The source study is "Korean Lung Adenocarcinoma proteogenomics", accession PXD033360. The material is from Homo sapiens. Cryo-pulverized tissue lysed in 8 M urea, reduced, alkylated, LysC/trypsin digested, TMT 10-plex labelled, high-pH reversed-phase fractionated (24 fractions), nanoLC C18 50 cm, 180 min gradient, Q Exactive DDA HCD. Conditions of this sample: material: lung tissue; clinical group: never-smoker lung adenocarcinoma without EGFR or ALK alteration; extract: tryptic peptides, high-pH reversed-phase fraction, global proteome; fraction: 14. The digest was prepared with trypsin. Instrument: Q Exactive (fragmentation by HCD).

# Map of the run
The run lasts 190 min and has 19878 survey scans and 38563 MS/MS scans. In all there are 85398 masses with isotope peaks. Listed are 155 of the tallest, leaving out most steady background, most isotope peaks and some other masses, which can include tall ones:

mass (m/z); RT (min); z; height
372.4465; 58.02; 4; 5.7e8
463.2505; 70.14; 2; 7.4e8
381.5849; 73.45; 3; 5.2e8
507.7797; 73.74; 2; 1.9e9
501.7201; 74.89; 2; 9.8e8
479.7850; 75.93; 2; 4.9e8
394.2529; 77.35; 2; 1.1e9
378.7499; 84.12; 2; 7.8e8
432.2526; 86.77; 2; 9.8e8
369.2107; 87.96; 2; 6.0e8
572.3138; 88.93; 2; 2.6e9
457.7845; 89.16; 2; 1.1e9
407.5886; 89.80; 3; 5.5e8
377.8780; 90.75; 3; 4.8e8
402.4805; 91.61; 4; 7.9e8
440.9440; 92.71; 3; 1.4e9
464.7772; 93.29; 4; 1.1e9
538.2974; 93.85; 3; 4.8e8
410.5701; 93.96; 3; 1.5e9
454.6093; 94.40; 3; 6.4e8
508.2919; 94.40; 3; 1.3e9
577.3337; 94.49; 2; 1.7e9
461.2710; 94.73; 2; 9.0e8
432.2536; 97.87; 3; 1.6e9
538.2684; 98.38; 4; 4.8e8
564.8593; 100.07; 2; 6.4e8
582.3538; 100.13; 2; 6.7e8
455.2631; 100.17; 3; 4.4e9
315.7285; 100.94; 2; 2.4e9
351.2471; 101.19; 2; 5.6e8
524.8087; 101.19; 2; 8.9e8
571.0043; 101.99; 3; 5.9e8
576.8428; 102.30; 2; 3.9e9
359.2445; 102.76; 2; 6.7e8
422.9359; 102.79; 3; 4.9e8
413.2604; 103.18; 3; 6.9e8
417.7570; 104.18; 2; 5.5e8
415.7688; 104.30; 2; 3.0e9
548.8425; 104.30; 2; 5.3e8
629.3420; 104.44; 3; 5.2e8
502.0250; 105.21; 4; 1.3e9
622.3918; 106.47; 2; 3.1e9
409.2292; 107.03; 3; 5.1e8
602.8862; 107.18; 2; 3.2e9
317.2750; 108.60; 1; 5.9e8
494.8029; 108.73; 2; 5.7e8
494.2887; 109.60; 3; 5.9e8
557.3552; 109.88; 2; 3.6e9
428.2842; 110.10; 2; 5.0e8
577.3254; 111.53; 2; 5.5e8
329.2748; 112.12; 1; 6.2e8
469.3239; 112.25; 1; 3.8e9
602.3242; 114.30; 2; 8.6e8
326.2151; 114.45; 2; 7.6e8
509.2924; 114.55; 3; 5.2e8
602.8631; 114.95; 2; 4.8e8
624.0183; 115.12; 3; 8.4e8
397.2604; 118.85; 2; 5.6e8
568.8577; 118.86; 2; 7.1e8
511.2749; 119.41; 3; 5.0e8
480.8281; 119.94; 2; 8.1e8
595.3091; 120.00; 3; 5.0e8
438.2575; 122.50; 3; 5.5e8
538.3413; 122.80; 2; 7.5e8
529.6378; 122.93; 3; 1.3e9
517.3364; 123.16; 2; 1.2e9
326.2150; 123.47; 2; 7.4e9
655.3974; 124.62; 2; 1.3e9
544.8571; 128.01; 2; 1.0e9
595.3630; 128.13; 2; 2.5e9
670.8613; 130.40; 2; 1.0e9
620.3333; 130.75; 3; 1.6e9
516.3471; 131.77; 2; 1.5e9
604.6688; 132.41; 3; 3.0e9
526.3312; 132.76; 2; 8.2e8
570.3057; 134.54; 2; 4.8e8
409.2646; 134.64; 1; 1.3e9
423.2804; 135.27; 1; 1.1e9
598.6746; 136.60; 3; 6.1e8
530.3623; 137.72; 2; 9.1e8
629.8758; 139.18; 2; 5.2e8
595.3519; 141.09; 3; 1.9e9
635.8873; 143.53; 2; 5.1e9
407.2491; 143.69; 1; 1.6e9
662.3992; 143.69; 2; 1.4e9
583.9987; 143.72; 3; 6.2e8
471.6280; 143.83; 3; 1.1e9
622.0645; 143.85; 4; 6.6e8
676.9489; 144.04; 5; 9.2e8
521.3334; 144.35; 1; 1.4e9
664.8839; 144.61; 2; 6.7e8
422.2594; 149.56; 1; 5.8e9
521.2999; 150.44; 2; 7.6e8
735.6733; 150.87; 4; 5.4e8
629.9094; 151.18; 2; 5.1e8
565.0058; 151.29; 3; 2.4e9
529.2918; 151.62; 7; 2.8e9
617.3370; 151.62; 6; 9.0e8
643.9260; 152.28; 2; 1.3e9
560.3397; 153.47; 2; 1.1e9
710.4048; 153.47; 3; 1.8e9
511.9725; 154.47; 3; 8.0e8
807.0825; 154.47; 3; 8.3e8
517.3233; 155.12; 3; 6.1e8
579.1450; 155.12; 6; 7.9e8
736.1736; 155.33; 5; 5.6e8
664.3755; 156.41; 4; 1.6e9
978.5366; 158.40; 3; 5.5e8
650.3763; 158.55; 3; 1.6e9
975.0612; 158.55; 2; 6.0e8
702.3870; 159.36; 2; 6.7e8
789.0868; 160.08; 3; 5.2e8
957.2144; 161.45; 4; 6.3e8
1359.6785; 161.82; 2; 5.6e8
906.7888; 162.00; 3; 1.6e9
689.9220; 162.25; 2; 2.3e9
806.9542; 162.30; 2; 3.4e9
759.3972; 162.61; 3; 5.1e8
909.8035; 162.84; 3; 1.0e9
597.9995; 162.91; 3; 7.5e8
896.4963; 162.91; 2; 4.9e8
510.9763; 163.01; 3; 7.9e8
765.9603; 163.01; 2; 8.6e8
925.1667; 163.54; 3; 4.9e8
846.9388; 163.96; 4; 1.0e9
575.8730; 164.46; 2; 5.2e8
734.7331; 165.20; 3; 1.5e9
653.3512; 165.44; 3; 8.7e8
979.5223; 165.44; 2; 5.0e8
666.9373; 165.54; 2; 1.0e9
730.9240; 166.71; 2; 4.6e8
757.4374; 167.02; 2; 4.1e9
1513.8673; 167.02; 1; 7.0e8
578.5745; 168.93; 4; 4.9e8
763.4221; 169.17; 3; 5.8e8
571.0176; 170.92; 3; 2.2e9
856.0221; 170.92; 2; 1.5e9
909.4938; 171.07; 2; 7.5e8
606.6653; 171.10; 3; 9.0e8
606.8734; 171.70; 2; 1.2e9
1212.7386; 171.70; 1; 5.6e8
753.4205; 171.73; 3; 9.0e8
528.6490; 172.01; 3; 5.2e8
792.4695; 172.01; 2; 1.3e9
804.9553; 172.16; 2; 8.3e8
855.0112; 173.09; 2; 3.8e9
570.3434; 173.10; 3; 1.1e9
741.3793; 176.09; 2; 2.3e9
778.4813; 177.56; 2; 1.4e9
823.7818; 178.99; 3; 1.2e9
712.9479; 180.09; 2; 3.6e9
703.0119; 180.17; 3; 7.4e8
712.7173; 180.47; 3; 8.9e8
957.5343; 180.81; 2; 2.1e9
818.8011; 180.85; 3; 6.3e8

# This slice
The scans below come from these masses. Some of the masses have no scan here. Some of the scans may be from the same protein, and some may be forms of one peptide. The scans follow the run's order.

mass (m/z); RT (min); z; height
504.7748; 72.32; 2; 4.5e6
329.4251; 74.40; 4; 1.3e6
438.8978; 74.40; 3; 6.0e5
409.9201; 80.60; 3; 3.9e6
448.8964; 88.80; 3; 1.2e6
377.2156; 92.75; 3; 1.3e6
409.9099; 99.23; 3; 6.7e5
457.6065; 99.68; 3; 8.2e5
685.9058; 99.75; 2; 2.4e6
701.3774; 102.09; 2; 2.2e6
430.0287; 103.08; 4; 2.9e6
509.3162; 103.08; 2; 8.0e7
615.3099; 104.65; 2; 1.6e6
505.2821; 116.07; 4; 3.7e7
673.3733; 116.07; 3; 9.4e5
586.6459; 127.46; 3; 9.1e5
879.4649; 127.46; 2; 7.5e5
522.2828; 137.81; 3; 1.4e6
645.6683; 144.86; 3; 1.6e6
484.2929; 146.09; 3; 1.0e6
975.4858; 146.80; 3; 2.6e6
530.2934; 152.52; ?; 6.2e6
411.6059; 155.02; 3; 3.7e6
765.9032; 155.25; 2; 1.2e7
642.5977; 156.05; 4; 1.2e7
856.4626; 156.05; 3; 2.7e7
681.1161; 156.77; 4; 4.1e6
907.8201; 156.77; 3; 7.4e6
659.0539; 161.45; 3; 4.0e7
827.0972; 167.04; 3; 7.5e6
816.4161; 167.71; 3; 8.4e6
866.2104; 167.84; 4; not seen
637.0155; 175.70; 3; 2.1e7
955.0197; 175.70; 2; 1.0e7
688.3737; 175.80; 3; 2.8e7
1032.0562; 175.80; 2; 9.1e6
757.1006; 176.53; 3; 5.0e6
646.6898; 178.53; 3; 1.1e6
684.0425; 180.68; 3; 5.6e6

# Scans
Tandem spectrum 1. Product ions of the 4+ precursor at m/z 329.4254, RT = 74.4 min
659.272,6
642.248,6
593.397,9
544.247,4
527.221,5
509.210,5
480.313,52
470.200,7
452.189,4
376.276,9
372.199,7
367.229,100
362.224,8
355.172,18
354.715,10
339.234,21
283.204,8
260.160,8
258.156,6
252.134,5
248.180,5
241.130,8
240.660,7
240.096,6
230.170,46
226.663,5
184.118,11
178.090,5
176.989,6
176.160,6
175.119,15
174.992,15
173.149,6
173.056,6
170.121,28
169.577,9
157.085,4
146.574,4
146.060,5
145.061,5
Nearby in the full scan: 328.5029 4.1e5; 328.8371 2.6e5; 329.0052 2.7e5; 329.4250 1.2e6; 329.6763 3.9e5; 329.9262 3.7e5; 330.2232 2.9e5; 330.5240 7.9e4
Fragment assignments: y1 +R = 175.119; b1 +[+229.1629]-H = 367.229; b1^2 = 184.118; b2 +L = 480.313; b2^2 = 240.660; b3 +L = 593.397; y2-CH4SO = 258.156; y3-CH4SO = 372.199; y5-CH4SO = 544.247; a1 = 339.234; internal GD-CO = 145.061; internal GD = 173.056; intact tag = 230.170
ID: [+229.1629]-HLLNGDNM[+15.9949]R - 0.90
Source protein: Presequence protease, mitochondrial (PITRM1, Q5JRX3)

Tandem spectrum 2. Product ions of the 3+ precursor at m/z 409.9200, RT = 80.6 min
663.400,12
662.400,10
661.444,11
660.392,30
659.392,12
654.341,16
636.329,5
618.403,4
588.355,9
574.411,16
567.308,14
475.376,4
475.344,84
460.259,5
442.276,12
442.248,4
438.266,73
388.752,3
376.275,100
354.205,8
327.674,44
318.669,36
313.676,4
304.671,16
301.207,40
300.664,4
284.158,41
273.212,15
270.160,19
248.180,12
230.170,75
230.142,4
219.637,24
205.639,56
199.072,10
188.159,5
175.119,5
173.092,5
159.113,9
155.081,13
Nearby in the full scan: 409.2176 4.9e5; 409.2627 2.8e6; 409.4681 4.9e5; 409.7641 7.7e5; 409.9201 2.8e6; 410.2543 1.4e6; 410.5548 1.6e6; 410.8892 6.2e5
Fragment assignments: y1 +K[+229.1629] = 376.275; y2 +V = 475.344; y3 +V = 574.411; y4 +S = 661.444; b1 +[+229.1629]-A = 301.207; b2 +H = 438.266; b2^2 = 219.637; b3 +E = 567.308; b3^2 = 284.158; b4 +S = 654.341; b4^2 = 327.674; b4-H2O = 636.329; b4-H2O^2 = 318.669; a1 = 273.212; intact tag = 230.170
ID: [+229.1629]-AHESVVK[+229.1629] - 0.99
Source protein: Cytochrome c oxidase subunit 4 isoform 1, mitochondrial (COX4I1, P13073)

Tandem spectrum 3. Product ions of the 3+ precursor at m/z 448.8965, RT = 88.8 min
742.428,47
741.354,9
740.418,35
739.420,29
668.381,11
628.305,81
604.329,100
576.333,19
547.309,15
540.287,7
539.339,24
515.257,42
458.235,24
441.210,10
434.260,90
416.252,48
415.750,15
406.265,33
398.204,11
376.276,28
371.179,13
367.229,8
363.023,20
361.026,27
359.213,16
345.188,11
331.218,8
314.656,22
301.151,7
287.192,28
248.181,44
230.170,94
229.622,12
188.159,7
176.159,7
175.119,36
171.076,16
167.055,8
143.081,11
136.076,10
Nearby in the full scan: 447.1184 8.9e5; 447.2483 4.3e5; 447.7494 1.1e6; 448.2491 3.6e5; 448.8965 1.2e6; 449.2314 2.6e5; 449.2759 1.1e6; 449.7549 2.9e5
Fragment assignments: y1 +R = 175.119; y3 +P[+15.9949]G = 345.188; y4 +P[+15.9949] = 458.235; y4^2 = 229.622; y5 +G = 515.257; y6 +P[+15.9949] = 628.305; y6^2 = 314.656; y7 +P[+15.9949] = 741.354; y7^2 = 371.179; b1 +[+229.1629]-G = 287.192; b2 +F = 434.260; b3 +P[+15.9949] = 547.309; b4 +G = 604.329; y4-NH3 = 441.210; b2-H2O = 416.252; a2 = 406.265; a4 = 576.333; internal P[+15.9949]G-CO = 143.081; internal P[+15.9949]G = 171.076; intact tag = 230.170
ID: [+229.1629]-GFP[+15.9949]GP[+15.9949]P[+15.9949]GP[+15.9949]P[+15.9949]GR - 0.75
Source protein: Collagen alpha-5(IV) chain (COL4A5, P29400), if the peptide is right

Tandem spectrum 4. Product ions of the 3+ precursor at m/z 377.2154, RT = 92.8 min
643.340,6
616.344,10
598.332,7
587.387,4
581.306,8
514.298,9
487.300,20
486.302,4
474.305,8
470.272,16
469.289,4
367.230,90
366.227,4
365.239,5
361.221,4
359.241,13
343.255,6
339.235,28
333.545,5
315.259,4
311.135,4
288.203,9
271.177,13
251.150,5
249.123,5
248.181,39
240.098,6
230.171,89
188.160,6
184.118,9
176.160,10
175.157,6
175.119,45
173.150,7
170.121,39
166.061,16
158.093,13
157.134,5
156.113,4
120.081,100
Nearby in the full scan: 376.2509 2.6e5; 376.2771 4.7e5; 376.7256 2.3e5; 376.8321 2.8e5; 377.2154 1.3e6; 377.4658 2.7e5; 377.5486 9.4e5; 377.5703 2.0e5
Fragment assignments: y1 +R = 175.119; y2 +L = 288.203; y3 +A = 359.241; y4 +Q = 487.300; y5 +E = 616.344; b1 +[+229.1629]-H = 367.230; b1^2 = 184.118; b2 +F = 514.298; b3 +E = 643.340; y1-NH3 = 158.093; y2-NH3 = 271.177; y4-H2O = 469.289; y4-NH3 = 470.272; y5-H2O = 598.332; a1 = 339.235; a2 = 486.302; F immonium = 120.081; intact tag = 230.171
ID: [+229.1629]-HFEQALR - 0.99
Source protein: Prolyl 3-hydroxylase 2 (P3H2, Q8IVL5)

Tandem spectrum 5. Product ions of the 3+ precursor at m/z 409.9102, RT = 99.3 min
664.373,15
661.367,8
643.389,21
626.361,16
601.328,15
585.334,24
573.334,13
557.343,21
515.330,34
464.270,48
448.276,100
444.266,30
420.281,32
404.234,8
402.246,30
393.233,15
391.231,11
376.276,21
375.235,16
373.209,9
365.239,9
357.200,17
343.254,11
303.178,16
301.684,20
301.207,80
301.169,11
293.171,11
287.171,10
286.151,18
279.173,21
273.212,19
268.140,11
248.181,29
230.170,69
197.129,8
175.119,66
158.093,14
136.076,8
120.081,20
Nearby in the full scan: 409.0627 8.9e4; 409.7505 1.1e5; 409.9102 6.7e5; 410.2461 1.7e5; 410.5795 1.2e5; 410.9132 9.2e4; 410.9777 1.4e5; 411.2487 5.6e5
Fragment assignments: y1 +R = 175.119; y2 +Q = 303.178; y3 +V = 402.246; y4 +L = 515.330; y5 +Q = 643.389; b1 +[+229.1629]-A = 301.207; b2 +F = 448.276; b3 +H = 585.334; b3^2 = 293.171; b4^2 +Q = 357.200; y1-NH3 = 158.093; y2-NH3 = 286.151; y5-NH3 = 626.361; a1 = 273.212; a2 = 420.281; a3 = 557.343; parent-NH3^3 = 404.234; F immonium = 120.081; intact tag = 230.170
ID: [+229.1629]-AFHQLVQR - 0.99
Source protein: Zinc finger SWIM domain-containing protein 8 (ZSWIM8, A7E2V4)

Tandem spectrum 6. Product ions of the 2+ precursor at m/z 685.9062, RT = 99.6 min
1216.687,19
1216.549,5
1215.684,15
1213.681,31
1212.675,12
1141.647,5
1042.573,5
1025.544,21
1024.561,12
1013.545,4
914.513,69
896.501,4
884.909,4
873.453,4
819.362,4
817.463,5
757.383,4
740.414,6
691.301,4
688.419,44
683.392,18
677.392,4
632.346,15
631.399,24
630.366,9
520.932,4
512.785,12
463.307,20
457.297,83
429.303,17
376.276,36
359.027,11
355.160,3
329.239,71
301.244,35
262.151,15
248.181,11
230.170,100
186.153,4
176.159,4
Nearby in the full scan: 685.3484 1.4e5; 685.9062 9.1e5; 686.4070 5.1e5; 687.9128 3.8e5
Fragment assignments: y1 +K[+229.1629] = 376.276; y2 +S = 463.307; y4 +PA = 631.399; y5 +G = 688.419; y6 +E = 817.463; y7 +P = 914.513; y8 +Q = 1042.573; b1 +[+229.1629]-V = 329.239; b2 +Q = 457.297; b4 +PE = 683.392; b5 +G = 740.414; y7-H2O = 896.501; y8-H2O = 1024.561; y8-NH3 = 1025.544; y8-H2O^2 = 512.785; a1 = 301.244; a2 = 429.303; parent-NH3^2 = 677.392; internal QPE = 355.160; intact tag = 230.170
ID: [+229.1629]-VQPEGPASK[+229.1629] - 0.99
Source protein: Erbin (ERBIN, Q96RT1)

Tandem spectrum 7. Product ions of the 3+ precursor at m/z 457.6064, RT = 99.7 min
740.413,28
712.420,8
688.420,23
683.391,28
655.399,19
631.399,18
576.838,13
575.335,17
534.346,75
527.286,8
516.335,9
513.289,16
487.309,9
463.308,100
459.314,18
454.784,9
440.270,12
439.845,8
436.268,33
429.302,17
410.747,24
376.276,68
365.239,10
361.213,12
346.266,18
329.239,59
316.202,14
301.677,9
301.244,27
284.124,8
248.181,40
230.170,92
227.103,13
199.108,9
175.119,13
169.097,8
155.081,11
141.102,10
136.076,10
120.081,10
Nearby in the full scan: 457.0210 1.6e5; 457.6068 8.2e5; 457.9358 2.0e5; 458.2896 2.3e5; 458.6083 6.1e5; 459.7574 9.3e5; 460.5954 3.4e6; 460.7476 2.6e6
Same neutral mass as scan 6, in a different charge state and at about the same time. Shared peaks include scan 6's b1, b4, b5, y1, y2, y4 and y5.
Fragment assignments: y1 +K[+229.1629] = 376.276; y2 +S = 463.308; y3 +A = 534.346; y4 +P = 631.399; y4^2 = 316.202; y5 +G = 688.420; b1 +[+229.1629]-V = 329.239; b4 +QPE = 683.391; b5 +G = 740.413; y3-H2O = 516.335; b2-NH3 = 440.270; a1 = 301.244; a2 = 429.302; a4 = 655.399; a5 = 712.420; internal PA-CO = 141.102; internal GP = 155.081; internal PA = 169.097; internal PE-CO = 199.108; internal PE = 227.103; internal PEG = 284.124; intact tag = 230.170
ID: [+229.1629]-VQPEGPASK[+229.1629] - 0.99
Source protein: Erbin (ERBIN, Q96RT1)

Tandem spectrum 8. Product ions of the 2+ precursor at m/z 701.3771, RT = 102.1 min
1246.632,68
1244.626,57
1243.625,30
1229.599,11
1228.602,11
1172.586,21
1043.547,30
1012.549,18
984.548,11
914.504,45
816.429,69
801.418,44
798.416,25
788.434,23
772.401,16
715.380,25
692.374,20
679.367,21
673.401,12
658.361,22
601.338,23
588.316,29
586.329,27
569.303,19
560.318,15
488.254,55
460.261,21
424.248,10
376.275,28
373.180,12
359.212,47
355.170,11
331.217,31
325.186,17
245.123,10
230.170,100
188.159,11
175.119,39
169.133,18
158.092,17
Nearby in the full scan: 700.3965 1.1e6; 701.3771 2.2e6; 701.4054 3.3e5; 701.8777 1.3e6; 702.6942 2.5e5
Fragment assignments: y1 +R = 175.119; y5 = 586.329; y8 +GGT = 801.418; y9 +L = 914.504; y10 +E = 1043.547; b1 +[+229.1629]-E = 359.212; b2 +E = 488.254; b3 +L = 601.338; b4 +G = 658.361; b5 +G = 715.380; b6 +T = 816.429; b8 +PV = 1012.549; y1-NH3 = 158.092; y2-NH3 = 245.123; y3-NH3 = 373.180; y5-NH3 = 569.303; b6-H2O = 798.416; a1 = 331.217; a2 = 460.261; a6 = 788.434; a8 = 984.548; parent-H2O^2 = 692.374; internal PVQ = 325.186; intact tag = 230.170
ID: [+229.1629]-EELGGTPVQSR - 0.99
Source protein: Gelsolin (GSN, P06396)

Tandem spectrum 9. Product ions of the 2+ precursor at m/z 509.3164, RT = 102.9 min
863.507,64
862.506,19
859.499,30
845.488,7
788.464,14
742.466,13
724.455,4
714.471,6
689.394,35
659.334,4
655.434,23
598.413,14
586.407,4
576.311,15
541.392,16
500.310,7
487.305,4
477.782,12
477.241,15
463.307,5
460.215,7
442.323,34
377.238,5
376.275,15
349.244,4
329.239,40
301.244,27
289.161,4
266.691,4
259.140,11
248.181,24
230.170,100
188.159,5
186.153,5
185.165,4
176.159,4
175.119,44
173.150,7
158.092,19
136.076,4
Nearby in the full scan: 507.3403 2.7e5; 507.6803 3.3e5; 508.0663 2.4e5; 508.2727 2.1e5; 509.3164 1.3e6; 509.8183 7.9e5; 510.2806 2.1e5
Fragment assignments: y1 +R = 175.119; y5 = 477.241; y6 +V = 576.311; y7 +L = 689.394; b1 +[+229.1629]-V = 329.239; b2 +L = 442.323; b3 +V = 541.392; b4 +G = 598.413; b5 +G = 655.434; b6 +S = 742.466; y1-NH3 = 158.092; y2-NH3 = 259.140; y5-NH3 = 460.215; b6-H2O = 724.455; a1 = 301.244; a6 = 714.471; parent-H2O^2 = 500.310; intact tag = 230.170
ID: [+229.1629]-VLVGGSTR - 0.99
Source protein: Heat shock cognate 71 kDa protein (HSPA8, P11142) (or a close relative)

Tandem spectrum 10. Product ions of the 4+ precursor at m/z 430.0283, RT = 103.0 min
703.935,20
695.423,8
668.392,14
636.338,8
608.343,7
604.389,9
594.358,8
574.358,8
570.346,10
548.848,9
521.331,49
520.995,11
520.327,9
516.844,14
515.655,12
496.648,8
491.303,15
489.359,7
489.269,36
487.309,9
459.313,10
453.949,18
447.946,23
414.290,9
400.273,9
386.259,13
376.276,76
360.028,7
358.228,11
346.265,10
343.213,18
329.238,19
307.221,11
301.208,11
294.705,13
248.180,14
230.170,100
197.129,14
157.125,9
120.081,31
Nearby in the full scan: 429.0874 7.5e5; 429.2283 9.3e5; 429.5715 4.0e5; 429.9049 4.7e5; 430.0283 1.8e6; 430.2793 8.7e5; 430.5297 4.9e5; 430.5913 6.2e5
Fragment assignments: y1 +K[+229.1629] = 376.276; y2 +D = 491.303; y3 +L = 604.389; y5^2 +AK[+229.1629] = 516.844; y6^2 +D = 574.358; b1 +[+229.1629]-A = 301.208; b2 +L = 414.290; b4^2 +RD = 343.213; b8^3 = 447.946; b4-NH3 = 668.392; b6-NH3^2 = 548.848; intact tag = 230.170
ID: [+229.1629]-ALRDAK[+229.1629]LDK[+229.1629] - 0.99
Source protein: Heat shock cognate 71 kDa protein (HSPA8, P11142) (or a close relative)

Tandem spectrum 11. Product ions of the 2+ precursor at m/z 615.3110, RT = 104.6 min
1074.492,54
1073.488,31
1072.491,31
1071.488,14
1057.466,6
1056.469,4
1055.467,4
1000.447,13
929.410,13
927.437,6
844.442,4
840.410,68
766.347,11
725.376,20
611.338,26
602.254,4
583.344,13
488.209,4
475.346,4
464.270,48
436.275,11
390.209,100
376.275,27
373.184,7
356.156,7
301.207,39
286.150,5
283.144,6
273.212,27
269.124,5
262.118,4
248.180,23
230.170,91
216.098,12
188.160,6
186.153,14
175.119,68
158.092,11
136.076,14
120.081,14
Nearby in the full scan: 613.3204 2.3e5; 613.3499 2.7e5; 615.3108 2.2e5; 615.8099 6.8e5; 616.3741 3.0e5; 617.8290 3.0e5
Fragment assignments: y1 +R = 175.119; y3 +SQ = 390.209; y6 +FND = 766.347; y7 +Y = 929.410; b1 +[+229.1629]-A = 301.207; b2 +Y = 464.270; b3 +F = 611.338; b4 +N = 725.376; b5 +D = 840.410; b6 +S = 927.437; y1-NH3 = 158.092; y2-NH3 = 286.150; y3-NH3 = 373.184; y4-NH3 = 488.209; y5-NH3 = 602.254; a1 = 273.212; a2 = 436.275; a3 = 583.344; internal SQ = 216.098; internal FN = 262.118; F immonium = 120.081; Y immonium = 136.076; intact tag = 230.170
ID: [+229.1629]-AYFNDSQR - 0.99
Source protein: Heat shock cognate 71 kDa protein (HSPA8, P11142) (or a close relative)

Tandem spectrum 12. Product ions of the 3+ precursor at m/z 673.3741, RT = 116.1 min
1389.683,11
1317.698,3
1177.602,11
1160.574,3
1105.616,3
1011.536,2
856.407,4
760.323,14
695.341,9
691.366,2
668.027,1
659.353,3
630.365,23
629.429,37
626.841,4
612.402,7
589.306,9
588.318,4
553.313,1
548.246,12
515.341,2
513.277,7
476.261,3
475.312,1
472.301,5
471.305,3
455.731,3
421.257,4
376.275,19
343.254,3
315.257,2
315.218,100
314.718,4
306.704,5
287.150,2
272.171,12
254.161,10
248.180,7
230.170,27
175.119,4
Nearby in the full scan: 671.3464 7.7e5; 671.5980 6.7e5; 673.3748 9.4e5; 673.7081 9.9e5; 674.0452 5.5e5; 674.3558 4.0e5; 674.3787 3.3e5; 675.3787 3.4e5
Fragment assignments: y1 +K[+229.1629] = 376.275; y3 +PR = 629.429; y3^2 = 315.218; y5^2 +PD = 421.257; b1 +[+229.1629]-L = 343.254; b3 +TA = 515.341; b4 +D = 630.365; b8 = 1177.602; b8^2 = 589.306; b10 +PD = 1389.683; b10^2 = 695.341; y3-NH3 = 612.402; y3-NH3^2 = 306.704; b8-NH3 = 1160.574; a1 = 315.257; internal PR = 254.161; internal DFRE = 548.246; intact tag = 230.170
ID: [+229.1629]-LTADFREDPDPRK[+229.1629] - 0.99
Source protein: Aspartate aminotransferase, cytoplasmic (GOT1, P17174)

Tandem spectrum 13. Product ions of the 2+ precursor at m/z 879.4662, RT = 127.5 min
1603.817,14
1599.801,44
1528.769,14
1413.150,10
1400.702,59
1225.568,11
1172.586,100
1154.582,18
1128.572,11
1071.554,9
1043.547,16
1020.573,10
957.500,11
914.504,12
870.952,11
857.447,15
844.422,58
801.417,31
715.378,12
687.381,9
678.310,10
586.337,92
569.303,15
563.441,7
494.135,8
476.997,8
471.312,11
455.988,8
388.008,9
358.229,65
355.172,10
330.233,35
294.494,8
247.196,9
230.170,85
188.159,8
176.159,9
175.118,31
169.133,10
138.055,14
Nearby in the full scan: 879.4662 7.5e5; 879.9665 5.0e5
Against scan 8, the neutral mass is about 356.18 Da heavier. The peaks in common include scan 8's y1, y8, y9 and y10. Moved by the same mass: scan 8's b1 to 715.378 (b4 here), b2 to 844.422 (b5 here), b3 to 957.500 (b6 here), b5 to 1071.554 (b8 here), b6 to 1172.586 (b9 here).
Fragment assignments: y1 +R = 175.118; y6 = 687.381; y8 +GG = 801.417; y9 +L = 914.504; y10 +E = 1043.547; y13 +LDE = 1400.702; b1 +[+229.1629]-Q = 358.229; b2 +L = 471.312; b3 +D = 586.337; b4 +E = 715.378; b5 +E = 844.422; b6 +L = 957.500; b8 +GG = 1071.554; b9 +T = 1172.586; b3-NH3 = 569.303; b9-H2O = 1154.582; a1 = 330.233; parent-NH3^2 = 870.952; intact tag = 230.170
ID: [+229.1629]-QLDEELGGTPVQSR - 0.99
Source protein: Gelsolin (GSN, P06396)

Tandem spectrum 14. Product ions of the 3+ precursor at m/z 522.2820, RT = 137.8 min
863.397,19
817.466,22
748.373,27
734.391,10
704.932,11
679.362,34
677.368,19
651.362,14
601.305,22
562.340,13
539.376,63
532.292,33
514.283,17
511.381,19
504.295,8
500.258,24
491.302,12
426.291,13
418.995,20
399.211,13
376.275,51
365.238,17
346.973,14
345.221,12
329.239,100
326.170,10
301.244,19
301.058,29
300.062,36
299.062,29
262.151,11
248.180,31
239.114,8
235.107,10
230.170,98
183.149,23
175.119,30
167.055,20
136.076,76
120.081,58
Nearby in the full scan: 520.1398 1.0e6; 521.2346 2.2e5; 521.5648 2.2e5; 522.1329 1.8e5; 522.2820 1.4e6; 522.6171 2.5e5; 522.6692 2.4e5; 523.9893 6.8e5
Fragment assignments: y1 +R = 175.119; y2 +S = 262.151; y3 +H = 399.211; y4 +T = 500.258; y5 +T = 601.305; y6 +F = 748.373; y7 +D = 863.397; b1 +[+229.1629]-V = 329.239; b2 +P = 426.291; b3 +I = 539.376; b5 +YD = 817.466; a1 = 301.244; a3 = 511.381; internal TH = 239.114; F immonium = 120.081; Y immonium = 136.076; intact tag = 230.170
ID: [+229.1629]-VPIYDFTTHSR - 0.99
Source protein: Uridine-cytidine kinase-like 1 (UCKL1, Q9NWZ5)

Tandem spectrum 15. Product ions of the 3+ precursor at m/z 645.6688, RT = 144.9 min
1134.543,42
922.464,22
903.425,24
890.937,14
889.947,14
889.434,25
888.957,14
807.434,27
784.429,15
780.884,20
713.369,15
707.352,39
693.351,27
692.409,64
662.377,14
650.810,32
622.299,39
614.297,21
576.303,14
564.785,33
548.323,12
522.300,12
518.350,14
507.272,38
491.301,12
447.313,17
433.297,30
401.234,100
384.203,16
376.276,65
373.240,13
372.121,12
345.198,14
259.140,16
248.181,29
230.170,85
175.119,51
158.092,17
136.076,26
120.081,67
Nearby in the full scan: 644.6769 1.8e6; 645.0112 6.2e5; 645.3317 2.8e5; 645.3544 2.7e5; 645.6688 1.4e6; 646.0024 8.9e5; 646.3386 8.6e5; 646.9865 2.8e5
Fragment assignments: y1 +R = 175.119; y4 +FVT = 522.300; y6 +GI = 692.409; y7 +D = 807.434; y8 +D = 922.464; y10 +PD = 1134.543; b2 +[+229.1629]-GN = 401.234; b7^2 = 507.272; b8^2 +D = 564.785; b9^2 +D = 622.299; b10^2 +G = 650.810; b11^2 +I = 707.352; b12^2 +F = 780.884; y1-NH3 = 158.092; y2-NH3 = 259.140; b2-NH3 = 384.203; b5-NH3 = 784.429; a2 = 373.240; F immonium = 120.081; intact tag = 230.170
ID: [+229.1629]-GNPFRPDDDGIFVTR - 0.99
Source protein: Erbin (ERBIN, Q96RT1)

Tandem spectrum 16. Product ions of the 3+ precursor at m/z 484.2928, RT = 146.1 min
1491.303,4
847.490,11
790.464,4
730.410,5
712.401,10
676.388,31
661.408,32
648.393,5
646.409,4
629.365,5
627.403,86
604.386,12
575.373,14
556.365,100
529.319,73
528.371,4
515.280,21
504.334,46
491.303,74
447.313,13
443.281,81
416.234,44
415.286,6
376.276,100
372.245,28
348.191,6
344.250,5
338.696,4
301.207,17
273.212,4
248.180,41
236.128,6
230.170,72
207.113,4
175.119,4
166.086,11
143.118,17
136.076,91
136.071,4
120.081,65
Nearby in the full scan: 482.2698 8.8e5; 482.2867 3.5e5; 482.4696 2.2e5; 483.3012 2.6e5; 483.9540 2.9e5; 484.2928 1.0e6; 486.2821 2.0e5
Fragment assignments: y1 +K[+229.1629] = 376.276; y2 +D = 491.303; y3 +L = 604.386; y4 +G = 661.408; b1 +[+229.1629]-A = 301.207; b2 +A = 372.245; b3 +A = 443.281; b4 +L = 556.365; b5 +A = 627.403; b6 +Y = 790.464; b7 +G = 847.490; a1 = 273.212; a2 = 344.250; a3 = 415.286; a4 = 528.371; internal LAY = 348.191; Y immonium = 136.076; intact tag = 230.170
ID: [+229.1629]-AAALAYGLDK[+229.1629] - 0.50; alternatively [+229.1629]-AAAIAYGLDK[+229.1629] - 0.50
Mass alone cannot separate the I and L versions.
Source protein: Heat shock cognate 71 kDa protein (HSPA8, P11142) (or a close relative)

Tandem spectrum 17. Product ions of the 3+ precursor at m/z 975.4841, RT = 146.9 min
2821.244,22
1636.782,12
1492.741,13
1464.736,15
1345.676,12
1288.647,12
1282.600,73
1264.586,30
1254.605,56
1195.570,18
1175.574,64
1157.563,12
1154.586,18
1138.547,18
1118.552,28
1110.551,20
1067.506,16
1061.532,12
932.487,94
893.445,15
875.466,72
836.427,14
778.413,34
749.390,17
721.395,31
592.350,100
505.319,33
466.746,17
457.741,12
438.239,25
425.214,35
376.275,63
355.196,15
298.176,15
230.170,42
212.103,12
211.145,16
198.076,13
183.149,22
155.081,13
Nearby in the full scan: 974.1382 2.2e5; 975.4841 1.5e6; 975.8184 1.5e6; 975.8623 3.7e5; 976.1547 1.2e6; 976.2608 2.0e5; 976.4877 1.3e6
Fragment assignments: none made
ID: unassigned

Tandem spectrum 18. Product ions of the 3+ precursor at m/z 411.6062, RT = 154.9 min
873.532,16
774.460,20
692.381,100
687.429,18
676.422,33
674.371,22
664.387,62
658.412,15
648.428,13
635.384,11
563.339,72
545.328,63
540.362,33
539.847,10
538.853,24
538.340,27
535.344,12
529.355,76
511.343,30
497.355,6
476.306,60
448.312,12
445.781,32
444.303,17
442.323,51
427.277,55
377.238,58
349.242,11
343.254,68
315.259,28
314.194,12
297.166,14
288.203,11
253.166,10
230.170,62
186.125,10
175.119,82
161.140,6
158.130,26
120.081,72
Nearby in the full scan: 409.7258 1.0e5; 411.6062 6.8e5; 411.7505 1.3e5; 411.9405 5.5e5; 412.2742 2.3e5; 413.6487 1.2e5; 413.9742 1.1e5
Fragment assignments: y1 +R = 175.119; y3 +LR = 444.303; y7^2 = 445.781; b1 +[+229.1629]-I = 343.254; b2 +V = 442.323; b3 +S = 529.355; b4 +F = 676.422; y2-NH3 = 314.194; y3-NH3 = 427.277; y4-NH3 = 540.362; y5-NH3 = 687.429; y6-NH3 = 774.460; y7-NH3 = 873.532; b3-H2O = 511.343; b4-H2O = 658.412; a1 = 315.259; a4 = 648.428; F immonium = 120.081; intact tag = 230.170
ID: [+229.1629]-IVSFLLRR - 0.99
Source protein: Ankyrin repeat domain-containing protein 22 (ANKRD22, Q5VYY1)

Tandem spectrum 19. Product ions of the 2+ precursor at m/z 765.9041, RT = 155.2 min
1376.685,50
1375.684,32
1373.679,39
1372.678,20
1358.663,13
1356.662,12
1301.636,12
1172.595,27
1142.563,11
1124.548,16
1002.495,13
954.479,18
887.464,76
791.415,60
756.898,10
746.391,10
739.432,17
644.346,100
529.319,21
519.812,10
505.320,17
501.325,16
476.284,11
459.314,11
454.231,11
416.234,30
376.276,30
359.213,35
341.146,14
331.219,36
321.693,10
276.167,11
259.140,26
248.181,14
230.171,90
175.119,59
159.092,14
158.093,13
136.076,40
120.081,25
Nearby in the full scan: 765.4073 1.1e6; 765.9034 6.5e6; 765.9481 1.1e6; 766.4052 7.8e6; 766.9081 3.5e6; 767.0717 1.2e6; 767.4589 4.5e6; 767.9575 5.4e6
Fragment assignments: y1 +R = 175.119; y2 +T = 276.167; y4 +SI = 476.284; y7 +FYT = 887.464; y8 +D = 1002.495; y10 +GI = 1172.595; b1 +[+229.1629]-E = 359.213; b2 +G = 416.234; b3 +I = 529.319; b4 +D = 644.346; b5 +F = 791.415; b6 +Y = 954.479; b8 +TS = 1142.563; y1-NH3 = 158.093; y2-NH3 = 259.140; b8-H2O = 1124.548; a1 = 331.219; a3 = 501.325; parent-H2O^2 = 756.898; F immonium = 120.081; Y immonium = 136.076; intact tag = 230.171
ID: [+229.1629]-EGIDFYTSITR - 0.99
Source protein: Heat shock cognate 71 kDa protein (HSPA8, P11142) (or a close relative)

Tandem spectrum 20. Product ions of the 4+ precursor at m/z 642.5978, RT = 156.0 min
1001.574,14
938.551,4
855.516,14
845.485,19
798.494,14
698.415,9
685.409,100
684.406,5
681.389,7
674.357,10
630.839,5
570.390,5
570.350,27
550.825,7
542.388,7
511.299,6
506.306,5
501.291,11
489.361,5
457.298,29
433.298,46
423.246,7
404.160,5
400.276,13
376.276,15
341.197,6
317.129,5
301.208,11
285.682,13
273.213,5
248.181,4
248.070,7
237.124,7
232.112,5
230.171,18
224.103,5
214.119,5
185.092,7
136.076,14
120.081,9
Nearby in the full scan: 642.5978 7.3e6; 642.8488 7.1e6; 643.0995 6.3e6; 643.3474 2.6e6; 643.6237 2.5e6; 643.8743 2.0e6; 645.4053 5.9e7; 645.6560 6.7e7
Fragment assignments: y1 +K[+229.1629] = 376.276; y2 +G = 433.298; y3^2 +H = 285.682; y4 +Q = 698.415; y5 +F = 845.485; y5^2 = 423.246; y7 +GV = 1001.574; y7^2 = 501.291; y8^2 +V = 550.825; y9^2 +C[+57.0215] = 630.839; y10^2 +S = 674.357; b1 +[+229.1629]-A = 301.208; b2 +V = 400.276; b3 +G = 457.298; b5 +ID = 685.409; b6 +L = 798.494; b7 +G = 855.516; y4-NH3 = 681.389; y4-NH3^2 = 341.197; b8-H2O = 938.551; a1 = 273.213; internal SC[+57.0215] = 248.070; internal C[+57.0215]VG = 317.129; internal SC[+57.0215]VG = 404.160; F immonium = 120.081; Y immonium = 136.076; intact tag = 230.171
ID: [+229.1629]-AVGIDLGTTYSC[+57.0215]VGVFQHGK[+229.1629] - 0.99
Source protein: Heat shock cognate 71 kDa protein (HSPA8, P11142)

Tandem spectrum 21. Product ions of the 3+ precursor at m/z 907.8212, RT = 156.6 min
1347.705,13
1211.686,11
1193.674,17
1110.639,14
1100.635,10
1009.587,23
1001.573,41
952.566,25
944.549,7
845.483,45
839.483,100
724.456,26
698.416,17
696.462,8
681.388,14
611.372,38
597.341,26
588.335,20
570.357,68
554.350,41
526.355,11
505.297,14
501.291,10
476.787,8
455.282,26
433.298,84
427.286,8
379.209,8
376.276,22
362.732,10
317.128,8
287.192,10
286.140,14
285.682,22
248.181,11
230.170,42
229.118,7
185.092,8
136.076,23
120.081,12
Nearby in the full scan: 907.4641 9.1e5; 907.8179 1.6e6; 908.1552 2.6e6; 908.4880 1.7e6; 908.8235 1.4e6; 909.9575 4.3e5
Relative to scan 20, the neutral mass is about 154.08 Da heavier. The peaks in common include scan 20's y1, y2, y3^2, y4, y5, y7 and y7^2. Shifted by that mass: that scan's b1 to 455.282 (b3 here), b2 to 554.350 (b4 here), b3 to 611.372 (b5 here), b5 to 839.483 (b7 here), b6 to 952.566 (b8 here).
Fragment assignments: y1 +K[+229.1629] = 376.276; y2 +G = 433.298; y3 +H = 570.357; y3^2 = 285.682; y4 +Q = 698.416; y5 +F = 845.483; y6 +V = 944.549; y7 +G = 1001.573; y7^2 = 501.291; y8 +V = 1100.635; y10 +SC[+57.0215] = 1347.705; b1 +[+229.1629]-G = 287.192; b3 +PA = 455.282; b4 +V = 554.350; b5 +G = 611.372; b6 +I = 724.456; b7 +D = 839.483; b8 +L = 952.566; b9 +G = 1009.587; b10 +T = 1110.639; b11 +T = 1211.686; y4-NH3 = 681.388; b11-H2O = 1193.674; a3 = 427.286; a4 = 526.355; a6 = 696.462; internal ID = 229.118; internal GID = 286.140; internal C[+57.0215]VG = 317.128; F immonium = 120.081; Y immonium = 136.076; intact tag = 230.170
ID: [+229.1629]-GPAVGIDLGTTYSC[+57.0215]VGVFQHGK[+229.1629] - 0.99
Source protein: Heat shock cognate 71 kDa protein (HSPA8, P11142)

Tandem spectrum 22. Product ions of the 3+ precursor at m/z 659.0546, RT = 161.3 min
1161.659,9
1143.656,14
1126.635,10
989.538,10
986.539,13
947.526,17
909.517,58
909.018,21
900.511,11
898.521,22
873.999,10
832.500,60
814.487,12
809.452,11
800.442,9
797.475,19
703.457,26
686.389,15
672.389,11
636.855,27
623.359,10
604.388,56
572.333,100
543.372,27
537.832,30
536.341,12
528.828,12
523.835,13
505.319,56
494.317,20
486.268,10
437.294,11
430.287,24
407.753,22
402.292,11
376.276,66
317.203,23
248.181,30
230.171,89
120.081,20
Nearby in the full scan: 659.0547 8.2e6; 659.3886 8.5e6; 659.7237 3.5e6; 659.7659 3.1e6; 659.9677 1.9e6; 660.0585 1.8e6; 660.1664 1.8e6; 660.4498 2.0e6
Fragment assignments: y1 +K[+229.1629] = 376.276; y2 +E = 505.319; y3 +V = 604.388; y4 +V = 703.457; y5 +E = 832.500; y6 +D = 947.526; y8 +TI = 1161.659; b1 +[+229.1629]-S = 317.203; b2 +L = 430.287; b3 +I = 543.372; b5^2 +DR = 407.753; b8 +TID = 1143.656; b8^2 = 572.333; b9^2 +E = 636.855; b10^2 +V = 686.389; b12^2 +VE = 800.442; b5-NH3 = 797.475; b6-NH3 = 898.521; b8-NH3 = 1126.635; a2 = 402.292; internal IDRT = 486.268; intact tag = 230.171
ID: [+229.1629]-SLIDRTIDEVVEK[+229.1629] - 0.99
Source protein: Presequence protease, mitochondrial (PITRM1, Q5JRX3)

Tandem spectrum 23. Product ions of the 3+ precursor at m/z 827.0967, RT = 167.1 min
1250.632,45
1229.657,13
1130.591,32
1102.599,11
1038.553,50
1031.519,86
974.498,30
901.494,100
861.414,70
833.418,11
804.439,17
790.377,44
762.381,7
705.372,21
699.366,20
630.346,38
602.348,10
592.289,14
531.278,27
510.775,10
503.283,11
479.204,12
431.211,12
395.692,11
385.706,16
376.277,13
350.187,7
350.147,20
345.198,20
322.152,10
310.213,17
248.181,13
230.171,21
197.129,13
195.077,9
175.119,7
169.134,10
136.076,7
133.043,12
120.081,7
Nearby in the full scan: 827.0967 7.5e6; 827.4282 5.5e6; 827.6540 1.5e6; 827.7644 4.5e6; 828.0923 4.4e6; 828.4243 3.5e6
Fragment assignments: y1 +R = 175.119; y4 +SGC[+57.0215] = 479.204; y5 +L = 592.289; y6 +L = 705.372; y7 +V = 804.439; y8 +P = 901.494; y9 +H = 1038.553; y11 +PD = 1250.632; b1 +[+229.1629]-D = 345.198; b2 +W = 531.278; b3 +V = 630.346; b4 +C[+57.0215] = 790.377; b5 +A = 861.414; b6 +L = 974.498; b7 +G = 1031.519; b8 +V = 1130.591; b9 +V = 1229.657; y9-H2O^2 = 510.775; a2 = 503.283; a3 = 602.348; a4 = 762.381; a5 = 833.418; a8 = 1102.599; internal VP-CO = 169.134; internal VP = 197.129; internal PVL = 310.213; internal PDH = 350.147; C(cam) immonium = 133.043; intact tag = 230.171
ID: [+229.1629]-DWVC[+57.0215]ALGVVPDHPVLLSGC[+57.0215]R - 0.99
Source protein: Kinesin-like protein KIF21A (KIF21A, Q7Z4S6)

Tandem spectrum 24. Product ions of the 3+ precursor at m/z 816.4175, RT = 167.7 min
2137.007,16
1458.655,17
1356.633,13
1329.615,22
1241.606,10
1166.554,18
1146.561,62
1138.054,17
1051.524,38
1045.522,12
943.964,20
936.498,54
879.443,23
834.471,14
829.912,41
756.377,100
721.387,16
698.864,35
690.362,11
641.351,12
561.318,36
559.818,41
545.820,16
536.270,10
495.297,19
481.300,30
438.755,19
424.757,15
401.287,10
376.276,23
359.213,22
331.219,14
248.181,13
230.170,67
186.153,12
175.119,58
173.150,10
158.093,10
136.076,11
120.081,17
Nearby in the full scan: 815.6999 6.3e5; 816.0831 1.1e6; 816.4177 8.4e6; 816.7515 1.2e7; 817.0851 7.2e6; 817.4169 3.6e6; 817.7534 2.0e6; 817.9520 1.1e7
Fragment assignments: y1 +R = 175.119; y3 +LL = 401.287; y4 +C[+57.0215] = 561.318; y5 +E = 690.362; y7 +FV = 936.498; y8 +D = 1051.524; y9 +D = 1166.554; y10 +Y = 1329.615; y11 +E = 1458.655; b1 +[+229.1629]-E = 359.213; b3^2 +C[+57.0215]K[+229.1629] = 438.755; b4^2 +I = 495.297; b5^2 +E = 559.818; b6^2 +Y = 641.351; b7^2 +D = 698.864; b8^2 +D = 756.377; b9^2 +F = 829.912; b10^2 +V = 879.443; b11^2 +E = 943.964; y1-NH3 = 158.093; a1 = 331.219; F immonium = 120.081; Y immonium = 136.076; intact tag = 230.170
ID: [+229.1629]-EC[+57.0215]K[+229.1629]IEYDDFVEC[+57.0215]LLR - 0.99
Source protein: NADH dehydrogenase [ubiquinone] iron-sulfur protein 5 (NDUFS5, O43920)

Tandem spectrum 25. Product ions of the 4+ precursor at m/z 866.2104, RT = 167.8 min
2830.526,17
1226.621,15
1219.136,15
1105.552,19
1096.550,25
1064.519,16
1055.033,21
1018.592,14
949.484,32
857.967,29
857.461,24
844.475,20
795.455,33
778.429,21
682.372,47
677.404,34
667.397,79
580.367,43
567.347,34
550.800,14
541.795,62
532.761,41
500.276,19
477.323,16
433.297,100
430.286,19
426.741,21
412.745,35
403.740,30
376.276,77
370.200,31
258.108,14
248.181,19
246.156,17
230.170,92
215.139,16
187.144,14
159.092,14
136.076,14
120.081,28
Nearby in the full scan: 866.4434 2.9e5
Fragment assignments: y1 +K[+229.1629] = 376.276; y2 +G = 433.297; y3 +F = 580.367; y4 +S = 667.397; y5 +Q = 795.455; b2 +[+229.1629]-LS = 430.286; b3 +H = 567.347; b4 +N[+0.9840] = 682.372; b5^2 +G = 370.200; b6^2 +I = 426.741; b7^2 +F = 500.276; b8^2 +T = 550.800; b14^2 = 949.484; b16^2 +PN = 1055.033; b17^2 +T = 1105.552; b19^2 +IE = 1226.621; y5-NH3 = 778.429; b8-H2O^2 = 541.795; b17-H2O^2 = 1096.550; internal TL-CO = 187.144; internal TL = 215.139; F immonium = 120.081; Y immonium = 136.076; intact tag = 230.170
ID: [+229.1629]-LSHN[+0.9840]GIFTLYSYRDPNTIETLQSFGK[+229.1629] selected as M+1 - 0.90
Source protein: Presequence protease, mitochondrial (PITRM1, Q5JRX3)

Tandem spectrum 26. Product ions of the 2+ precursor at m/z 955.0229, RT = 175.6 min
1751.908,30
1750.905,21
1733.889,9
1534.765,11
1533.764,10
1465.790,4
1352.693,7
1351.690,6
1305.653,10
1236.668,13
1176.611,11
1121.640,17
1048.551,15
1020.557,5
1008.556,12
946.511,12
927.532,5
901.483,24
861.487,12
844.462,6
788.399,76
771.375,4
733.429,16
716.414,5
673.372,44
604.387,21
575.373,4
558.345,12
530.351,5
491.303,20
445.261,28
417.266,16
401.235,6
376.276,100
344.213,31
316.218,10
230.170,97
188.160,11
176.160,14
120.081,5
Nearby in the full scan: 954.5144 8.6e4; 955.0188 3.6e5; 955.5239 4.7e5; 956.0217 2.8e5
Fragment assignments: y1 +K[+229.1629] = 376.276; y2 +D = 491.303; y3 +L = 604.387; y4 +E = 733.429; y5 +Q = 861.487; y6 +F = 1008.556; y7 +L = 1121.640; y8 +D = 1236.668; y9 +D = 1351.690; b1 +[+229.1629]-N = 344.213; b2 +T = 445.261; b3 +L = 558.345; b4 +D = 673.372; b5 +D = 788.399; b6 +L = 901.483; b7 +F = 1048.551; b8 +Q = 1176.611; b9 +E = 1305.653; b11 +LD = 1533.764; y5-NH3 = 844.462; b5-NH3 = 771.375; a1 = 316.218; a2 = 417.266; a3 = 530.351; a7 = 1020.557; parent-NH3^2 = 946.511; F immonium = 120.081; intact tag = 230.170; y9 isotope = 1352.693; b11 isotope = 1534.765
ID: [+229.1629]-NTLDDLFQELDK[+229.1629] - 0.99
Source protein: Protein S100-G (S100G, P29377)

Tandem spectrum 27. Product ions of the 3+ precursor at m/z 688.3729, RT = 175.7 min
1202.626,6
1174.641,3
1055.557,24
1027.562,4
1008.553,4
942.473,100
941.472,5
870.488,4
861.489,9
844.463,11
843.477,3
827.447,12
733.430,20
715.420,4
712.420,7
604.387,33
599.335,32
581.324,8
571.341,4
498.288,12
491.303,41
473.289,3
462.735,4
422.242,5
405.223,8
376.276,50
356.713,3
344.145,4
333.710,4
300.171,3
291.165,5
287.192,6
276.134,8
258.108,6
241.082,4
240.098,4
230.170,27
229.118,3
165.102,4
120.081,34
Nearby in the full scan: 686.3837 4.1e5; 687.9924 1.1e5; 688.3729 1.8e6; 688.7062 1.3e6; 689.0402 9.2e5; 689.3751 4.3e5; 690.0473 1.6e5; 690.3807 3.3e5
Relative to scan 26, the neutral mass is about 154.07 Da heavier. The peaks in common include scan 26's y1, y2, y3, y4, y5 and y6. Shifted by that mass: scan 26's b1 to 498.288 (b3 here), b2 to 599.335 (b4 here), b3 to 712.420 (b5 here), b4 to 827.447 (b6 here), b5 to 942.473 (b7 here).
Fragment assignments: y1 +K[+229.1629] = 376.276; y2 +D = 491.303; y3 +L = 604.387; y4 +E = 733.430; y5 +Q = 861.489; y6 +F = 1008.553; b1 +[+229.1629]-G = 287.192; b3 +PN = 498.288; b4 +T = 599.335; b5 +L = 712.420; b6 +D = 827.447; b7 +D = 942.473; b8 +L = 1055.557; b9 +F = 1202.626; y2-H2O = 473.289; y4-H2O = 715.420; y5-H2O = 843.477; y5-NH3 = 844.463; y5-H2O^2 = 422.242; b4-H2O = 581.324; a4 = 571.341; a8 = 1027.562; internal LD = 229.118; internal QE-H2O = 240.098; internal QE = 258.108; internal FQ = 276.134; internal LDD = 344.145; F immonium = 120.081; intact tag = 230.170
ID: [+229.1629]-GPNTLDDLFQELDK[+229.1629] - 0.99
Source protein: Protein S100-G (S100G, P29377)

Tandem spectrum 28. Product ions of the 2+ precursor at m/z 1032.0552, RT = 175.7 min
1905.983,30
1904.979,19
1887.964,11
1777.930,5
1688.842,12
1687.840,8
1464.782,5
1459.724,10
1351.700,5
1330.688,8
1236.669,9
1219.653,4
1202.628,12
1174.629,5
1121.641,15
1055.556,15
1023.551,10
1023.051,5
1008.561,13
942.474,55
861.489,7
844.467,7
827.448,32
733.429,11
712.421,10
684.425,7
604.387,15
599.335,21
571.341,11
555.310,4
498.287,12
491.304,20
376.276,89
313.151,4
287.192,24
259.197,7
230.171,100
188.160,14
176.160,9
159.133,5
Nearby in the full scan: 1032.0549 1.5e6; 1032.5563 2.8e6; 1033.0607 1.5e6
Same neutral mass as scan 27, in a different charge state and at about the same time. Recurring here: that scan's b8, b9, y1, y2, y3, y4, y5 and y6.
Fragment assignments: y1 +K[+229.1629] = 376.276; y2 +D = 491.304; y3 +L = 604.387; y4 +E = 733.429; y5 +Q = 861.489; y6 +F = 1008.561; y7 +L = 1121.641; y8 +D = 1236.669; y9 +D = 1351.700; y10 +L = 1464.782; b1 +[+229.1629]-G = 287.192; b3 +PN = 498.287; b4 +T = 599.335; b5 +L = 712.421; b6 +D = 827.448; b7 +D = 942.474; b8 +L = 1055.556; b9 +F = 1202.628; b10 +Q = 1330.688; b11 +E = 1459.724; b13 +LD = 1687.840; y5-NH3 = 844.467; y8-NH3 = 1219.653; a1 = 259.197; a4 = 571.341; a5 = 684.425; a9 = 1174.629; parent-H2O^2 = 1023.051; parent-NH3^2 = 1023.551; internal PNT = 313.151; intact tag = 230.171; b13 isotope = 1688.842
ID: [+229.1629]-GPNTLDDLFQELDK[+229.1629] - 0.99
Source protein: Protein S100-G (S100G, P29377)

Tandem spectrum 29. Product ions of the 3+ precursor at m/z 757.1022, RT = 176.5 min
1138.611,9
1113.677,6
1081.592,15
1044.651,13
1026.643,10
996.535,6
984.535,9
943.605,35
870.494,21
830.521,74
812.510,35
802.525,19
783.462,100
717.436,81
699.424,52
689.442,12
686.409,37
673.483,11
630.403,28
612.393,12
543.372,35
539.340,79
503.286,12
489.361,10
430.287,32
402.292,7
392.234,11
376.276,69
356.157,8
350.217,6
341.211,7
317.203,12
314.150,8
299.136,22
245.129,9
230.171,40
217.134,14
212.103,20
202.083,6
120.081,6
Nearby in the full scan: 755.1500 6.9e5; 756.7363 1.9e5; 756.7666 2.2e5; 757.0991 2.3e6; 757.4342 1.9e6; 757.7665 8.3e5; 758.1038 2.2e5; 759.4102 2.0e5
Fragment assignments: y1 +K[+229.1629] = 376.276; y2 +Y = 539.340; y3 +F = 686.409; y4 +P = 783.462; y4^2 = 392.234; y5 +S = 870.494; y6 +N = 984.535; y7 +P = 1081.592; y8 +G = 1138.611; b1 +[+229.1629]-S = 317.203; b2 +L = 430.287; b3 +L = 543.372; b4 +S = 630.403; b5 +S = 717.436; b6 +L = 830.521; b7 +L = 943.605; b8 +T = 1044.651; b4-H2O = 612.393; b5-H2O = 699.424; b6-H2O = 812.510; b8-H2O = 1026.643; b9-H2O = 1113.677; a2 = 402.292; a5 = 689.442; a6 = 802.525; internal NS = 202.083; internal PN = 212.103; internal PF-CO = 217.134; internal PF = 245.129; internal PNS = 299.136; internal SGPN = 356.157; F immonium = 120.081; intact tag = 230.171
ID: [+229.1629]-SLLSSLLTSGPNSPFYK[+229.1629] - 0.99
Source protein: Presequence protease, mitochondrial (PITRM1, Q5JRX3)

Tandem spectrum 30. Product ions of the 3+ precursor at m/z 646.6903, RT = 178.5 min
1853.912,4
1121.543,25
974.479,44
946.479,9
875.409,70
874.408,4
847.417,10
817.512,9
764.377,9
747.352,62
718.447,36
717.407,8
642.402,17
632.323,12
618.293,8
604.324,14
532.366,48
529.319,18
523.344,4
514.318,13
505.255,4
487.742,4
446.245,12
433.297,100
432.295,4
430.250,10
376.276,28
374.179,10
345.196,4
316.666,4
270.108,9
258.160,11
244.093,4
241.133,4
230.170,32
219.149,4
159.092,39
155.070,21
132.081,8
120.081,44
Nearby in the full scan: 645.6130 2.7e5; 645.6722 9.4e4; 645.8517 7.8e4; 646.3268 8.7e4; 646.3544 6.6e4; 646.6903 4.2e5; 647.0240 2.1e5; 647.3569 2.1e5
Fragment assignments: y1 +K[+229.1629] = 376.276; y2 +G = 433.297; y3 +V = 532.366; y4 +W = 718.447; y5 +V = 817.512; b1 +[+229.1629]-D = 345.196; b2 +T = 446.245; b3 +W = 632.323; b4 +D = 747.352; b5 +Q = 875.409; b6 +V = 974.479; b7 +F = 1121.543; a3 = 604.324; a5 = 847.417; a6 = 946.479; internal DQ = 244.093; F immonium = 120.081; W immonium = 159.092; intact tag = 230.170
ID: [+229.1629]-DTWDQVFVWVGK[+229.1629] - 0.99
Source protein: Gelsolin (GSN, P06396)

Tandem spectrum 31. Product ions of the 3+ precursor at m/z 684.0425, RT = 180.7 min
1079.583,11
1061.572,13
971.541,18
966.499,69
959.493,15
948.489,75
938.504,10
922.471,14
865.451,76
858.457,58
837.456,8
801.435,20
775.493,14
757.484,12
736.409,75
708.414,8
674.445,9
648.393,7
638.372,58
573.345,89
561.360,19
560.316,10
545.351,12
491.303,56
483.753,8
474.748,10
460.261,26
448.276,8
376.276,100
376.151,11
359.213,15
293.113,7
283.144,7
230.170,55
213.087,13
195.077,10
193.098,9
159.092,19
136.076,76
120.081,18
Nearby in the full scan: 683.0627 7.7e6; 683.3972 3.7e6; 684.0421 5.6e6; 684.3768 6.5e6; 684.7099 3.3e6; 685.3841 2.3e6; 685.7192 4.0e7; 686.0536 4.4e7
Fragment assignments: y1 +K[+229.1629] = 376.276; y2 +D = 491.303; y3 +F = 638.372; y4 +Y = 801.435; y5 +G = 858.457; y6 +I = 971.541; b1 +[+229.1629]-E = 359.213; b2 +T = 460.261; b3 +L = 573.345; b4 +Y = 736.409; b5 +E = 865.451; b6 +T = 966.499; b7 +I = 1079.583; y12-H2O^2 = 837.456; b6-H2O = 948.489; b7-H2O = 1061.572; a3 = 545.351; a4 = 708.414; a6 = 938.504; internal YE = 293.113; F immonium = 120.081; Y immonium = 136.076; intact tag = 230.170
ID: [+229.1629]-ETLYETIIGYFDK[+229.1629] - 0.99
Source protein: Dedicator of cytokinesis protein 2 (DOCK2, Q92608)

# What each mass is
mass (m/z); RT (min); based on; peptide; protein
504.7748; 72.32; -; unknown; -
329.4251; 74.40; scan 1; [+229.1629]-HLLNGDNM[+15.9949]R; PITRM1
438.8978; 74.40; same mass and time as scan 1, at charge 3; [+229.1629]-HLLNGDNM[+15.9949]R; PITRM1
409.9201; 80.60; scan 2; [+229.1629]-AHESVVK[+229.1629]; COX4I1
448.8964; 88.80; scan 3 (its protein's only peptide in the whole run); [+229.1629]-GFP[+15.9949]GP[+15.9949]P[+15.9949]GP[+15.9949]P[+15.9949]GR (uncertain); COL4A5, if the peptide is right (rests on one peptide)
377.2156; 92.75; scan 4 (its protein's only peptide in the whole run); [+229.1629]-HFEQALR; P3H2 (rests on one peptide)
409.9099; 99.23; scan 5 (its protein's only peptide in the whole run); [+229.1629]-AFHQLVQR; ZSWIM8 (rests on one peptide)
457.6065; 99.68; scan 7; [+229.1629]-VQPEGPASK[+229.1629]; ERBIN
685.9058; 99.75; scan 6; [+229.1629]-VQPEGPASK[+229.1629]; ERBIN
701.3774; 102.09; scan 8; [+229.1629]-EELGGTPVQSR; GSN
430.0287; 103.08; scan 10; [+229.1629]-ALRDAK[+229.1629]LDK[+229.1629]; HSPA8 (or a close relative)
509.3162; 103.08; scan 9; [+229.1629]-VLVGGSTR; HSPA8 (or a close relative)
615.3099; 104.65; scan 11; [+229.1629]-AYFNDSQR; HSPA8 (or a close relative)
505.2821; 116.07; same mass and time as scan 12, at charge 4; [+229.1629]-LTADFREDPDPRK[+229.1629]; GOT1
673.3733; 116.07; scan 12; [+229.1629]-LTADFREDPDPRK[+229.1629]; GOT1
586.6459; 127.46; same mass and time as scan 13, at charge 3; [+229.1629]-QLDEELGGTPVQSR; GSN
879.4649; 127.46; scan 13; [+229.1629]-QLDEELGGTPVQSR; GSN
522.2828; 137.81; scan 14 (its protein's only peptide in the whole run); [+229.1629]-VPIYDFTTHSR; UCKL1 (rests on one peptide)
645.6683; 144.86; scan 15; [+229.1629]-GNPFRPDDDGIFVTR; ERBIN
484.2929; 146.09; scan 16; [+229.1629]-AAALAYGLDK[+229.1629] (I or L uncertain); HSPA8 (or a close relative)
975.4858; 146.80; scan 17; unknown; -
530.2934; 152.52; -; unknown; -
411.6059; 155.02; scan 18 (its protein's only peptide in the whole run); [+229.1629]-IVSFLLRR; ANKRD22 (rests on one peptide)
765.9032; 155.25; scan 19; [+229.1629]-EGIDFYTSITR; HSPA8 (or a close relative)
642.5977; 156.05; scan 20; [+229.1629]-AVGIDLGTTYSC[+57.0215]VGVFQHGK[+229.1629]; HSPA8
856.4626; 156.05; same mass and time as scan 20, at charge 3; [+229.1629]-AVGIDLGTTYSC[+57.0215]VGVFQHGK[+229.1629]; HSPA8
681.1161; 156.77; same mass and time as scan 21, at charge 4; [+229.1629]-GPAVGIDLGTTYSC[+57.0215]VGVFQHGK[+229.1629]; HSPA8
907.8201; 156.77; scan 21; [+229.1629]-GPAVGIDLGTTYSC[+57.0215]VGVFQHGK[+229.1629]; HSPA8
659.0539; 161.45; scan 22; [+229.1629]-SLIDRTIDEVVEK[+229.1629]; PITRM1
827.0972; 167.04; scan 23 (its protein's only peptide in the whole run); [+229.1629]-DWVC[+57.0215]ALGVVPDHPVLLSGC[+57.0215]R; KIF21A (rests on one peptide)
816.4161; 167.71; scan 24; [+229.1629]-EC[+57.0215]K[+229.1629]IEYDDFVEC[+57.0215]LLR; NDUFS5
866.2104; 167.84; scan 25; [+229.1629]-LSHN[+0.9840]GIFTLYSYRDPNTIETLQSFGK[+229.1629] selected as M+1; PITRM1
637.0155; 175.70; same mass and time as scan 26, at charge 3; [+229.1629]-NTLDDLFQELDK[+229.1629]; S100G
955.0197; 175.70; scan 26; [+229.1629]-NTLDDLFQELDK[+229.1629]; S100G
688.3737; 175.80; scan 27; [+229.1629]-GPNTLDDLFQELDK[+229.1629]; S100G
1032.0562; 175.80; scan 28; [+229.1629]-GPNTLDDLFQELDK[+229.1629]; S100G
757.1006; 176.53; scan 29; [+229.1629]-SLLSSLLTSGPNSPFYK[+229.1629]; PITRM1
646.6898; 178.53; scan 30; [+229.1629]-DTWDQVFVWVGK[+229.1629]; GSN
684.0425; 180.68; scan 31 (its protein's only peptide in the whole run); [+229.1629]-ETLYETIIGYFDK[+229.1629]; DOCK2 (rests on one peptide)

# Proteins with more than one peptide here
- Scans 1, 22, 25 and 29: 4 peptides of Presequence protease, mitochondrial (PITRM1, Q5JRX3). These scans cover residues 347-363, 406-418, 771-779 and 912-937 of its 1037 residues.
- Scans 6, 7 and 15: 2 peptides of Erbin (ERBIN, Q96RT1). These scans cover residues 1344-1367 of its 1412 residues.
- Scans 8, 13 and 30: 3 peptides of Gelsolin (GSN, P06396). These scans cover residues 512-525 and 702-713 of its 782 residues.
- Scans 9, 10, 11, 16, 19, 20 and 21: 7 peptides of Heat shock cognate 71 kDa protein (HSPA8, P11142). These scans cover residues 4-25, 148-155, 178-187, 289-299, 320-328 and 335-342 of its 646 residues. 5 of the peptides could also come from a close relative.
- Scans 26, 27 and 28: 2 peptides of Protein S100-G (S100G, P29377). These scans cover residues 46-59 of its 79 residues.